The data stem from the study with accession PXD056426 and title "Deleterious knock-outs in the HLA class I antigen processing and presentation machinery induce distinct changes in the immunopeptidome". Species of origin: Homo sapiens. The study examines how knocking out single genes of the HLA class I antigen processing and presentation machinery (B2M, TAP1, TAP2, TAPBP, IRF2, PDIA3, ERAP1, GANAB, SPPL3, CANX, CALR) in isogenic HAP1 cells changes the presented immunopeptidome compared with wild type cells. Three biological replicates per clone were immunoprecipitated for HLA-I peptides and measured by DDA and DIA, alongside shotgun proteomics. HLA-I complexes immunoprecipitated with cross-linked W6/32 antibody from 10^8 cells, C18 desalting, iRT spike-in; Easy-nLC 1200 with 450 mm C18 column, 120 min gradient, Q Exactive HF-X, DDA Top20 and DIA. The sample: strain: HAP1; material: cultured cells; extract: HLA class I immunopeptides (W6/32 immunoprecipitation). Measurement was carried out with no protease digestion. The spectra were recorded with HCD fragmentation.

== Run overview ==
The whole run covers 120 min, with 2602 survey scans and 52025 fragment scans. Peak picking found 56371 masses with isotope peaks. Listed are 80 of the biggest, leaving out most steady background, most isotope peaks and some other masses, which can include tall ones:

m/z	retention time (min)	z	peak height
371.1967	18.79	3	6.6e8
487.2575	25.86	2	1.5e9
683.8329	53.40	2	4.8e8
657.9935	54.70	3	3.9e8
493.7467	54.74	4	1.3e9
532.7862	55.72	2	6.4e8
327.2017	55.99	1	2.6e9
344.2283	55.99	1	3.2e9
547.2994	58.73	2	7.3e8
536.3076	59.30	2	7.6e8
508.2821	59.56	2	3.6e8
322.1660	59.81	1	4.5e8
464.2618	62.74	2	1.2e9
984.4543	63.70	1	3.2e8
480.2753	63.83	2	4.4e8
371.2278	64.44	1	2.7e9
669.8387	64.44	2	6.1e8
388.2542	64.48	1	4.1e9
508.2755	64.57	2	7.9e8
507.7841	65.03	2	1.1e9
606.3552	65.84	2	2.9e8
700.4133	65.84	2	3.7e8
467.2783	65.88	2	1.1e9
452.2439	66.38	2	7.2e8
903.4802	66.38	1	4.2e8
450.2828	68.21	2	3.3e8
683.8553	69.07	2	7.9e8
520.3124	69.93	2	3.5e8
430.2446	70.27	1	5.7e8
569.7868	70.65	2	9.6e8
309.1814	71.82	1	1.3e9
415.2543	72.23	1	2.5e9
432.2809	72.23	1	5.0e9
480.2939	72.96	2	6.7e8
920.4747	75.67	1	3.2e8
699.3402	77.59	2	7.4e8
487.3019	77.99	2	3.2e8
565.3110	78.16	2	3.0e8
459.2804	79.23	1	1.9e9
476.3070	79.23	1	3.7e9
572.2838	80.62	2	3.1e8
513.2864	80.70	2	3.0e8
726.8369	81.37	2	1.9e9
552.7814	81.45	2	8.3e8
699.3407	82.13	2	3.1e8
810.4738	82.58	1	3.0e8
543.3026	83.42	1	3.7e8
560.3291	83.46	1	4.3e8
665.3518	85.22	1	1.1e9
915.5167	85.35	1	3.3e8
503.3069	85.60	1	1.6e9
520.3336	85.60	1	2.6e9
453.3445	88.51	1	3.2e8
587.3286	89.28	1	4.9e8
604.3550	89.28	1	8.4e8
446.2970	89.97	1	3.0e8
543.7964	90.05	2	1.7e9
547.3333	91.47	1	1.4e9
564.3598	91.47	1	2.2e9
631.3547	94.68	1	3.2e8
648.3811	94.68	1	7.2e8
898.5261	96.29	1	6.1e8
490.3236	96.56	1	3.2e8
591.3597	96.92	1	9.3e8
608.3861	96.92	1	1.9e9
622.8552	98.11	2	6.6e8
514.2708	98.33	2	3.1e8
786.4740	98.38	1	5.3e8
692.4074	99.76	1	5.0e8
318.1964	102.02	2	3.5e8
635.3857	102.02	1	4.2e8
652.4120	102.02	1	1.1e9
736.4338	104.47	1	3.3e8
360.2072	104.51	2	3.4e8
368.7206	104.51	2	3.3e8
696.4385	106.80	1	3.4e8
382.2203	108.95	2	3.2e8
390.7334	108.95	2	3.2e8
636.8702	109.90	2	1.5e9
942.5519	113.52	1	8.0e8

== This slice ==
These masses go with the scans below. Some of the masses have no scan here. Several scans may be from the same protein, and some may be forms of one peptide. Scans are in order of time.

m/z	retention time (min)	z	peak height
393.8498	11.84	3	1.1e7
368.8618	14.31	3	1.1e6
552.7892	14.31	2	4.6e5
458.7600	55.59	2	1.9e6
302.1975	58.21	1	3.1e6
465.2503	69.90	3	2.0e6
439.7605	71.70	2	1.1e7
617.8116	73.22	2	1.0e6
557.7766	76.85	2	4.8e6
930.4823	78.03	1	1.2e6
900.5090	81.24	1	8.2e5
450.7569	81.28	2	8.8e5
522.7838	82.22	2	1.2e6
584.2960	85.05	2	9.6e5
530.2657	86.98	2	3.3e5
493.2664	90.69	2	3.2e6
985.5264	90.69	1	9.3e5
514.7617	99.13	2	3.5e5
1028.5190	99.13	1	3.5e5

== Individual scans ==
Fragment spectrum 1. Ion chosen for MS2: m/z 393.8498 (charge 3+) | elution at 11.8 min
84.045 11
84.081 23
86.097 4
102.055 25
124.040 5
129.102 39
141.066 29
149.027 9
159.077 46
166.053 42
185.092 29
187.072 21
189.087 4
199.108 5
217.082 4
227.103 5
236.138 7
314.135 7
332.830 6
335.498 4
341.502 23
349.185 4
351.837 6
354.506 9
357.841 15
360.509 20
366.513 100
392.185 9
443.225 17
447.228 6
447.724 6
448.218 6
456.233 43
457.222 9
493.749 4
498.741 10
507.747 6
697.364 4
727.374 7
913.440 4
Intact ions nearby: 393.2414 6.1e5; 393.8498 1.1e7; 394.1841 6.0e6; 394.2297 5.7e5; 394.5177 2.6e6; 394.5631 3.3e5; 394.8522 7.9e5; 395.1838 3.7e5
Assignment: GEKRPESETM[Oxidation]
Estimated confidence: 0.99
Source protein: Nucleolar pre-ribosomal-associated protein 1 (URB1, O60287)
Labelled peaks:
  84.045 immonium E-H2O
  84.081 immonium K-NH3
  102.055 immonium E
  159.077 a2
  166.053 y1
  187.072 b2
  236.138 b4 2+
  314.135 internal PES
  349.185 b6 2+
  448.218 b8-H2O 2+
  457.222 b8 2+
  498.741 b9-H2O 2+
  507.747 b9 2+
  697.364 b6
  913.440 b8

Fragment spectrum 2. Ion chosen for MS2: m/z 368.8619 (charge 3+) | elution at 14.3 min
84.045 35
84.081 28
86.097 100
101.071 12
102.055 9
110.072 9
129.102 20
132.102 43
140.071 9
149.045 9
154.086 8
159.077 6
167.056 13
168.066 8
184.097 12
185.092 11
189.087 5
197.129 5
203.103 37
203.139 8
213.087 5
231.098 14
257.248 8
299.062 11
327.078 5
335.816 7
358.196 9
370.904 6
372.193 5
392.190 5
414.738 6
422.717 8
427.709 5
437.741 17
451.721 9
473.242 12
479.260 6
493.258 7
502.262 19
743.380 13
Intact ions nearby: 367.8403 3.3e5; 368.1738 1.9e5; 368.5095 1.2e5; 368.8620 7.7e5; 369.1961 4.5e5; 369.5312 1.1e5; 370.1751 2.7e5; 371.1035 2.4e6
Assignment: TEQRSKGDAL
Estimated confidence: 0.90
Source protein: BAR/IMD domain-containing adapter protein 2 (BAIAP2, Q9UQB8)
Labelled peaks:
  84.045 immonium E-H2O
  84.081 immonium K-NH3
  86.097 immonium L/I
  101.071 immonium Q
  102.055 immonium E
  132.102 y1
  203.103 a2
  203.139 y2
  213.087 b2-H2O
  231.098 b2
  437.741 y8 2+
  451.721 b8 2+
  493.258 y9-H2O 2+
  502.262 y9 2+

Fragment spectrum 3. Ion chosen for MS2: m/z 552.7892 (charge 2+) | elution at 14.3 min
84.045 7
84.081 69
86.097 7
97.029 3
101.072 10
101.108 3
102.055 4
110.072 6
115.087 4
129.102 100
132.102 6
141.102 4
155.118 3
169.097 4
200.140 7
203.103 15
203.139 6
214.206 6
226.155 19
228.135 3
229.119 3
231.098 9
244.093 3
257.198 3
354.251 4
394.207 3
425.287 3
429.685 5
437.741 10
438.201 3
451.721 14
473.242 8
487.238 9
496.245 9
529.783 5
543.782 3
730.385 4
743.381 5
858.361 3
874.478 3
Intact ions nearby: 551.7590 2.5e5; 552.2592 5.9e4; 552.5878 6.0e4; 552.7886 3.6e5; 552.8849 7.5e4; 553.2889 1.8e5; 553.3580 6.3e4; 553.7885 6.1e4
The same neutral mass as scan 2, in a different charge state and at about the same time. The peaks in common include scan 2's b2, b8 2+, y1, y2 and y8 2+.
Assignment: TEQRSKGDAL
Estimated confidence: 0.99
Source protein: BAR/IMD domain-containing adapter protein 2 (BAIAP2, Q9UQB8)
Labelled peaks:
  84.045 immonium E-H2O
  84.081 immonium K-NH3
  86.097 immonium L/I
  101.072 immonium Q
  101.108 immonium K
  102.055 immonium E
  132.102 y1
  203.103 a2
  203.139 y2
  231.098 b2
  244.093 internal GDA
  394.207 b7 2+
  437.741 y8 2+
  451.721 b8 2+
  487.238 b9 2+
  543.782 p-H2O 2+
  730.385 b6
  874.478 y8

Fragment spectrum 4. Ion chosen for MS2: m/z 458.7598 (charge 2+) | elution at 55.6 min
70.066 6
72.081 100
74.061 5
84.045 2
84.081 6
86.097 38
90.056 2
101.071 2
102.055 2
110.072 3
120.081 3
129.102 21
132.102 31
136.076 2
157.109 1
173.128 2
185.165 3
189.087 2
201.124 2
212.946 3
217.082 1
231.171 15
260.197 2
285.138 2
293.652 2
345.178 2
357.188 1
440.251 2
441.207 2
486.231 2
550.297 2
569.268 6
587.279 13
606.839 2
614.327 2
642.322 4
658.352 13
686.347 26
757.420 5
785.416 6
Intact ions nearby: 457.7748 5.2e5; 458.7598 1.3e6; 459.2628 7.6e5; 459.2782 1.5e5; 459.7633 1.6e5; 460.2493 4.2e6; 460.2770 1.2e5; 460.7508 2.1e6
Assignment: REAETVVL
Estimated confidence: 0.90
Source protein: SUN domain-containing ossification factor (SUCO, Q9UBS9)
Labelled peaks:
  72.081 immonium V
  74.061 immonium T
  84.045 immonium E-H2O
  86.097 immonium L/I
  102.055 immonium E
  132.102 y1
  173.128 internal TV-CO
  201.124 internal TV
  231.171 y2
  285.138 b5-H2O 2+
  357.188 b3
  486.231 b4
  569.268 b5-H2O
  587.279 b5
  658.352 a6
  686.347 b6
  757.420 a7
  785.416 b7

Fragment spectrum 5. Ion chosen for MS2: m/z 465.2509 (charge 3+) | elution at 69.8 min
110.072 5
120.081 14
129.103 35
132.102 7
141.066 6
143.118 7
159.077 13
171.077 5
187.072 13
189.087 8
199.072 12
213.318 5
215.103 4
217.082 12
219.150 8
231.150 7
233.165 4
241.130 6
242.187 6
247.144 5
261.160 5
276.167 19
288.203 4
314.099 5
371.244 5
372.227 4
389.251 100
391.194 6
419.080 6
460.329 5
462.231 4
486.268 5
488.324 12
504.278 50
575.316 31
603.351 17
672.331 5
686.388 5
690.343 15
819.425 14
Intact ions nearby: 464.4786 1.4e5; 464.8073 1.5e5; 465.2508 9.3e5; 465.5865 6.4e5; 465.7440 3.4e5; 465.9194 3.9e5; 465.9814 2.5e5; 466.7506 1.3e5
Assignment: KLFVDTDADTRL
Estimated confidence: 0.99
Source protein: Uridine-cytidine kinase 2 (UCK2, Q9BZX2)
Labelled peaks:
  120.081 immonium F
  132.102 y1
  159.077 internal DA-CO
  187.072 internal DA
  189.087 internal DT-CO
  199.072 internal DT-H2O
  215.103 internal VD
  217.082 internal DT
  219.150 internal FV-CO
  233.165 internal LF-CO
  242.187 b2
  247.144 internal FV
  261.160 internal LF
  288.203 y2
  371.244 b3-H2O
  372.227 b3-NH3
  389.251 b3
  460.329 a4
  486.268 y4-H2O
  488.324 b4
  504.278 y4
  575.316 y5
  603.351 b5
  672.331 y6-H2O
  686.388 b6-H2O
  690.343 y6
  819.425 b7

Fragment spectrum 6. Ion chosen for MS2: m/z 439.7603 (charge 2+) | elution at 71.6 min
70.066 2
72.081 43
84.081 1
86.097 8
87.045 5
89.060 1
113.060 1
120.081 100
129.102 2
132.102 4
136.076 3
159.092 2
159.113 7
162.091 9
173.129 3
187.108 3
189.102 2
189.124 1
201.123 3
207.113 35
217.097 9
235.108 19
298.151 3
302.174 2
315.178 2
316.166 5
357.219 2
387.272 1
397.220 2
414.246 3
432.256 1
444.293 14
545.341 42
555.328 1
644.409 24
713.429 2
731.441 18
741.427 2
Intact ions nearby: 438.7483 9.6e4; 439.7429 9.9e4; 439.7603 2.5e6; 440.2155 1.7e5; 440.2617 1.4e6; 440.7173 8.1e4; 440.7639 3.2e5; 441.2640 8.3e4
Assignment: FSVTGRVL
Estimated confidence: 0.98
Source protein: BOS complex subunit NOMO1 (NOMO1, Q15155) (or a close relative)
Labelled peaks:
  72.081 immonium V
  86.097 immonium L/I
  120.081 immonium F
  132.102 y1
  159.113 internal SV-CO
  173.129 internal VT-CO
  187.108 internal SV
  201.123 internal VT
  207.113 a2
  217.097 b2-H2O
  235.108 b2
  315.178 internal TGR
  316.166 b3-H2O
  357.219 y7-H2O 2+
  387.272 y3
  414.246 internal VTGR
  444.293 y4
  545.341 y5
  644.409 y6
  713.429 y7-H2O
  731.441 y7

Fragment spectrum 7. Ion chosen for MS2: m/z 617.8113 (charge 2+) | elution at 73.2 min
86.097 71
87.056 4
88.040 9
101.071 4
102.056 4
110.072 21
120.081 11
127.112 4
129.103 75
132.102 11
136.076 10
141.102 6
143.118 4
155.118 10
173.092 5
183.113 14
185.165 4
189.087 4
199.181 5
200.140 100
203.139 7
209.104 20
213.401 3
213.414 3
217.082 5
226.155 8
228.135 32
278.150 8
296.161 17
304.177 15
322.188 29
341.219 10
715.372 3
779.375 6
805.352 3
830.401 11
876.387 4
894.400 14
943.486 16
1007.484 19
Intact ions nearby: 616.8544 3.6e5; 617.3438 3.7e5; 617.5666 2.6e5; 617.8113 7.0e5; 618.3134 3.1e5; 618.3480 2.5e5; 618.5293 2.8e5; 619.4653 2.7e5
Assignment: NLLDDRGM[Oxidation]TAL
Estimated confidence: 0.99
Source protein: Capping protein, Arp2/3 and myosin-I linker protein 2 (CARMIL2, Q6F5E8)
Labelled peaks:
  86.097 immonium L/I
  87.056 a1
  88.040 immonium D
  132.102 y1
  173.092 internal TA
  200.140 a2
  203.139 y2
  228.135 b2
  341.219 b3
  715.372 y7-CH4SO
  779.375 y7
  830.401 y8-CH4SO
  876.387 y8-H2O
  894.400 y8
  943.486 y9-CH4SO
  1007.484 y9

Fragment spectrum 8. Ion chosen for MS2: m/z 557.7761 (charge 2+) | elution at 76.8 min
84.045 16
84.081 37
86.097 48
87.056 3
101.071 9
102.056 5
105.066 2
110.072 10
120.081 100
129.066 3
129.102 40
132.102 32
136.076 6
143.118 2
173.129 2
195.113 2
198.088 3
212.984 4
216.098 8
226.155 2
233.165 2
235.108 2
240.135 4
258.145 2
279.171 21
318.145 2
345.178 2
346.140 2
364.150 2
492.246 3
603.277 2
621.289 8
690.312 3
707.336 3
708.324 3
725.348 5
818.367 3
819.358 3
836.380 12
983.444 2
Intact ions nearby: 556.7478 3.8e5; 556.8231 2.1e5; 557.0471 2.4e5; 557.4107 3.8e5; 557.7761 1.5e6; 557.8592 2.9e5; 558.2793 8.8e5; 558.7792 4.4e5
Assignment: KESFESQFL
Estimated confidence: 0.99
Source protein: Cullin-1 (CUL1, Q13616)
Labelled peaks:
  84.045 immonium E-H2O
  84.081 immonium K-NH3
  86.097 immonium L/I
  101.071 immonium Q
  102.056 immonium E
  120.081 immonium F
  132.102 y1
  198.088 internal SQ-H2O
  216.098 internal SQ
  235.108 internal SF
  240.135 b2-H2O
  258.145 b2
  279.171 y2
  345.178 b3
  346.140 internal ESF-H2O
  364.150 internal ESF
  492.246 b4
  603.277 b5-H2O
  621.289 b5
  690.312 b6-H2O
  708.324 b6
  818.367 b7-H2O
  819.358 b7-NH3
  836.380 b7
  983.444 b8

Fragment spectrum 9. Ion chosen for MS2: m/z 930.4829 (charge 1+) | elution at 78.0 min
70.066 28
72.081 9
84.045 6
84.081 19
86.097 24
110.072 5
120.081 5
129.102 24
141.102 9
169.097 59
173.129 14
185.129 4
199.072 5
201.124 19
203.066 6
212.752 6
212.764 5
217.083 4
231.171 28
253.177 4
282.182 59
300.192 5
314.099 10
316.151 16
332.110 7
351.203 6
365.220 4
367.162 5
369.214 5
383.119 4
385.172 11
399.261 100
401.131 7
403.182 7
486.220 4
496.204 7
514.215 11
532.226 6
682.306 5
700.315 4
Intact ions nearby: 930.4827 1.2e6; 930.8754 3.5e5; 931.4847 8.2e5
Assignment: SIDSEPALV
Estimated confidence: 0.99
Source protein: BOS complex subunit NOMO1 (NOMO1, Q15155) (or a close relative)
Labelled peaks:
  70.066 immonium P
  72.081 immonium V
  84.045 immonium E-H2O
  86.097 immonium L/I
  141.102 internal PA-CO
  169.097 internal PA
  173.129 a2
  185.129 internal AL
  199.072 internal SE-H2O
  201.124 b2
  203.066 internal DS
  217.083 internal SE
  231.171 y2
  282.182 internal PAL
  314.099 internal DSE-H2O
  316.151 b3
  332.110 internal DSE
  385.172 b4-H2O
  399.261 y4
  403.182 b4
  514.215 b5-H2O
  532.226 b5
  682.306 b7-H2O
  700.315 b7

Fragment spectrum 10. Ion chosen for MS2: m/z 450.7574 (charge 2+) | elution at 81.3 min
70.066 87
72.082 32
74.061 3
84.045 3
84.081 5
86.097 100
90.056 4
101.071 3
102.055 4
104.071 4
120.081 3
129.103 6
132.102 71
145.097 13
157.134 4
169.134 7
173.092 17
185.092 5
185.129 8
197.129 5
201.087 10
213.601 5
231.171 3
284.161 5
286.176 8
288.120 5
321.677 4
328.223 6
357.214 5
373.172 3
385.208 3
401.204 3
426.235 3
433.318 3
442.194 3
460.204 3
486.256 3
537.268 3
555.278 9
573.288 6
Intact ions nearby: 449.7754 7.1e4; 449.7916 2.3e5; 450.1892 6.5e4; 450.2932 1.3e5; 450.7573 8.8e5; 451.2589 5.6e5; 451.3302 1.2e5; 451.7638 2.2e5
Assignment: TAIAESPVI
Estimated confidence: 0.99
Source protein: Centrosomal protein of 192 kDa (CEP192, Q8TEP8)
Labelled peaks:
  70.066 immonium P
  72.082 immonium V
  74.061 a1
  84.045 immonium E-H2O
  86.097 immonium L/I
  102.055 immonium E
  132.102 y1
  145.097 a2
  157.134 internal AI-CO
  169.134 internal PV-CO
  173.092 b2
  185.092 internal SP
  185.129 internal AI
  197.129 internal PV
  201.087 internal AE
  231.171 y2
  284.161 internal SPV
  286.176 b3
  288.120 internal AES
  328.223 y3
  357.214 b4
  385.208 internal AIAE
  401.204 internal IAES
  486.256 b5
  555.278 b6-H2O
  573.288 b6

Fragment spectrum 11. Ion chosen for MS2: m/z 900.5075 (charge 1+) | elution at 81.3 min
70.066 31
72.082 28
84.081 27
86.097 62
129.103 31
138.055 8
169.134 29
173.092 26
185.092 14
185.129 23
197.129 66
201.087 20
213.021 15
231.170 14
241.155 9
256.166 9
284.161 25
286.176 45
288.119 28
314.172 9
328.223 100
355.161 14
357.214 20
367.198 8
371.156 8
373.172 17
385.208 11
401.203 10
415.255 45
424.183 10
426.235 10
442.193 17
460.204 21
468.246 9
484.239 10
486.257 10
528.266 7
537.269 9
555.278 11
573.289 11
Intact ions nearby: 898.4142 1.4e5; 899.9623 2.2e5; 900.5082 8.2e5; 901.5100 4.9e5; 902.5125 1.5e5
The same neutral mass as scan 10, in a different charge state and at about the same time. The peaks in common include scan 10's b2, b3, b4, b5, b6, y2 and y3.
Assignment: TAIAESPVI
Estimated confidence: 0.99
Source protein: Centrosomal protein of 192 kDa (CEP192, Q8TEP8)
Labelled peaks:
  70.066 immonium P
  72.082 immonium V
  86.097 immonium L/I
  169.134 internal PV-CO
  173.092 b2
  185.092 internal SP
  185.129 internal AI
  197.129 internal PV
  201.087 internal AE
  231.170 y2
  256.166 internal AIA
  284.161 internal SPV
  286.176 b3
  288.119 internal AES
  314.172 internal IAE
  328.223 y3
  357.214 b4
  385.208 internal AIAE
  401.203 internal IAES
  415.255 y4
  468.246 b5-H2O
  486.257 b5
  555.278 b6-H2O
  573.289 b6

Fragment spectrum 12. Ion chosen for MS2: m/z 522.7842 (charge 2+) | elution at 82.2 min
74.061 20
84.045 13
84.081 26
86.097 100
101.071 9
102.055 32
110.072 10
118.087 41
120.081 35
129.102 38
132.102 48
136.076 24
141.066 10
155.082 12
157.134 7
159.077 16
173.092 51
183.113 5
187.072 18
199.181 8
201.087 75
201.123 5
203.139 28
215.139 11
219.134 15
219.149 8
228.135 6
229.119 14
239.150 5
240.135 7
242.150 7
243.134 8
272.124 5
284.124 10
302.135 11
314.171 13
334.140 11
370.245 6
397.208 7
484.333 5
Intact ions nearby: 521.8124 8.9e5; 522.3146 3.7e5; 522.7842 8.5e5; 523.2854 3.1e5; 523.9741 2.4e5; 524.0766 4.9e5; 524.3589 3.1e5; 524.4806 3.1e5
Assignment: AETIVQAEAL
Estimated confidence: 0.90
Source protein: Centrosomal protein of 192 kDa (CEP192, Q8TEP8)
Labelled peaks:
  74.061 immonium T
  84.045 immonium E-H2O
  86.097 immonium L/I
  101.071 immonium Q
  102.055 immonium E
  132.102 y1
  173.092 a2
  201.087 b2
  203.139 y2
  215.139 internal TI
  228.135 internal VQ
  272.124 internal AEA
  284.124 b3-H2O
  302.135 b3
  314.171 y3-H2O
  397.208 b4-H2O

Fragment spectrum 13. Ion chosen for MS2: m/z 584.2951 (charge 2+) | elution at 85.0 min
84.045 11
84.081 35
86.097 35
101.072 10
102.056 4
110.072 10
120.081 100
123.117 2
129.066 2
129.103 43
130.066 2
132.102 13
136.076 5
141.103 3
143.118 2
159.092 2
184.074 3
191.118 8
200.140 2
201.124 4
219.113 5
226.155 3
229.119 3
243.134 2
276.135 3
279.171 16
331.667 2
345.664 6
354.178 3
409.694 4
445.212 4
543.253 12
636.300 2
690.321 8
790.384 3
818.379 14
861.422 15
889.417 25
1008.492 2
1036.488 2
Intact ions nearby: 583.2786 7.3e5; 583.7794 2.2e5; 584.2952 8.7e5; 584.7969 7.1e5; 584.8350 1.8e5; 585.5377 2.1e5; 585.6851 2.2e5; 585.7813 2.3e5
Assignment: REQEFQAFL
Estimated confidence: 0.99
Source protein: Beta-1,4 N-acetylgalactosaminyltransferase 1 (B4GALNT1, Q00973)
Labelled peaks:
  84.045 immonium E-H2O
  86.097 immonium L/I
  101.072 immonium Q
  102.056 immonium E
  120.081 immonium F
  132.102 y1
  191.118 internal AF-CO
  219.113 internal AF
  276.135 internal FQ
  279.171 y2
  345.664 b5 2+
  409.694 b6 2+
  445.212 b7 2+
  543.253 b4
  690.321 b5
  790.384 a6
  818.379 b6
  861.422 a7
  889.417 b7
  1008.492 a8
  1036.488 b8

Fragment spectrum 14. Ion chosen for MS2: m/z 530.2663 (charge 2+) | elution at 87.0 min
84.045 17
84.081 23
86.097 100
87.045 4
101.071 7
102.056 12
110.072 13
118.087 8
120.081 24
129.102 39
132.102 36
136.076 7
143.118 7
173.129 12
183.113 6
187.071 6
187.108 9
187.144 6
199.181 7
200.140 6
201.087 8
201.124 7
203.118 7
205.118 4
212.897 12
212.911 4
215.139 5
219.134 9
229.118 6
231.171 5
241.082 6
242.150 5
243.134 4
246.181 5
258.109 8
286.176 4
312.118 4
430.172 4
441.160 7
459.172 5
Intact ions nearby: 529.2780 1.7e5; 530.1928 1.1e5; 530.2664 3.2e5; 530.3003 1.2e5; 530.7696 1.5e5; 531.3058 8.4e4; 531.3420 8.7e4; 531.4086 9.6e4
Assignment: EEAEIQEVL
Estimated confidence: 0.90
Source protein: Paraneoplastic antigen Ma2 (PNMA2, Q9UL42)
Labelled peaks:
  84.045 immonium E-H2O
  86.097 immonium L/I
  101.071 immonium Q
  102.056 a1
  132.102 y1
  231.171 y2
  241.082 b2-H2O
  312.118 b3-H2O
  441.160 b4-H2O
  459.172 b4

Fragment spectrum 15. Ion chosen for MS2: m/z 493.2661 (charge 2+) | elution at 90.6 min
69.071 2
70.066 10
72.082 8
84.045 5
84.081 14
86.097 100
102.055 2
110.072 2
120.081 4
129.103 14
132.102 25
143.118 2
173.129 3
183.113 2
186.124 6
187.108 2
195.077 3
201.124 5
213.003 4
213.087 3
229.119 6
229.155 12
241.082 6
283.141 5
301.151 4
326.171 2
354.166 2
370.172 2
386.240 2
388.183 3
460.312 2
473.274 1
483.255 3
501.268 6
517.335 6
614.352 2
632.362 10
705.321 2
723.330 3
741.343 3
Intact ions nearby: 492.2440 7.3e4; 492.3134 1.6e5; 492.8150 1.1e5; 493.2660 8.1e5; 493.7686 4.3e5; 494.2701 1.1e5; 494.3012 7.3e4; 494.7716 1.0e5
Assignment: [Gln->pyro-Glu]-QEIDGKSLL
Estimated confidence: 0.99
Source protein: Sterile alpha motif domain-containing protein 1 (SAMD1, Q6SPF0) (or a close relative)
Labelled peaks:
  84.045 a1
  84.081 immonium K-NH3
  86.097 immonium L/I
  102.055 immonium E
  132.102 y1
  173.129 internal SL-CO
  183.113 internal SL-H2O
  186.124 internal GK
  201.124 internal SL
  213.087 a2
  229.119 internal ID
  241.082 b2
  301.151 internal DGK
  326.171 a3
  354.166 b3
  386.240 internal GKSL
  388.183 internal DGKS
  460.312 y4
  517.335 y5
  614.352 y6-H2O
  632.362 y6
  723.330 b7-H2O
  741.343 b7

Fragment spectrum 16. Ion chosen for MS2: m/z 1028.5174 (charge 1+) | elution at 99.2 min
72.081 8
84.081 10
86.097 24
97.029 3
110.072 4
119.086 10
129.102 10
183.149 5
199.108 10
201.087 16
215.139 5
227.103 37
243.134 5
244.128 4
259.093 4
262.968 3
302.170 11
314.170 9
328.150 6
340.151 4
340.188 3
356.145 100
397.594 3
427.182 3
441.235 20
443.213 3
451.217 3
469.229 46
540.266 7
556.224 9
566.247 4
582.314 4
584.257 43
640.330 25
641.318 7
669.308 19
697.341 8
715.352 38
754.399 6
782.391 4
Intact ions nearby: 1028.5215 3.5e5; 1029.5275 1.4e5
Assignment: AELPEEIDI
Estimated confidence: 0.95
Source protein: ATP-dependent RNA helicase DDX39A (DDX39A, O00148)
Labelled peaks:
  86.097 immonium L/I
  201.087 b2
  314.170 b3
  340.188 internal ELP
  356.145 internal PEE
  469.229 internal ELPE
  540.266 b5
  584.257 internal PEEID
  669.308 b6
  697.341 y6-H2O
  715.352 y6
  754.399 a7
  782.391 b7

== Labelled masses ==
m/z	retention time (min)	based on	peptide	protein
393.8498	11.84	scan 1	GEKRPESETM[Oxidation]	URB1
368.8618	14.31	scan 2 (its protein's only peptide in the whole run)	TEQRSKGDAL	BAIAP2 (rests on one peptide)
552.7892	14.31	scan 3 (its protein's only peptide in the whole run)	TEQRSKGDAL	BAIAP2 (rests on one peptide)
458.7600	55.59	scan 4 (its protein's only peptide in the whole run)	REAETVVL	SUCO (rests on one peptide)
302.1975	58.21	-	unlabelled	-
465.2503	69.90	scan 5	KLFVDTDADTRL	UCK2
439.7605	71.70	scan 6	FSVTGRVL	NOMO1 (or a close relative)
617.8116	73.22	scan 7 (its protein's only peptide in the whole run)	NLLDDRGM[Oxidation]TAL	CARMIL2 (rests on one peptide)
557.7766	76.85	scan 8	KESFESQFL	CUL1
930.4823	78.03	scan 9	SIDSEPALV	NOMO1 (or a close relative)
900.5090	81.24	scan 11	TAIAESPVI	CEP192
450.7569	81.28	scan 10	TAIAESPVI	CEP192
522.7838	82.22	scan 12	AETIVQAEAL	CEP192
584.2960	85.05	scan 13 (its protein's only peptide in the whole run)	REQEFQAFL	B4GALNT1 (rests on one peptide)
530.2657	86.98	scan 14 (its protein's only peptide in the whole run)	EEAEIQEVL	PNMA2 (rests on one peptide)
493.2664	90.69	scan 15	[Gln->pyro-Glu]-QEIDGKSLL	SAMD1 (or a close relative)
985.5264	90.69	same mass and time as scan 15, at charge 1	[Gln->pyro-Glu]-QEIDGKSLL	SAMD1 (or a close relative)
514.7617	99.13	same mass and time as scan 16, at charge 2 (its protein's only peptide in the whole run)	AELPEEIDI	DDX39A (rests on one peptide)
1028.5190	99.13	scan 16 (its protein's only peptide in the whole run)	AELPEEIDI	DDX39A (rests on one peptide)

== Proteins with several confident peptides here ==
- Scans 6 and 9: 2 peptides of BOS complex subunit NOMO1 (NOMO1, Q15155). These scans cover residues 329-336 and 687-695 of its 1222 residues. Each could also come from a close relative.
- Scans 10, 11 and 12: 2 peptides of Centrosomal protein of 192 kDa (CEP192, Q8TEP8). These scans cover residues 1471-1480 and 1487-1495 of its 2537 residues.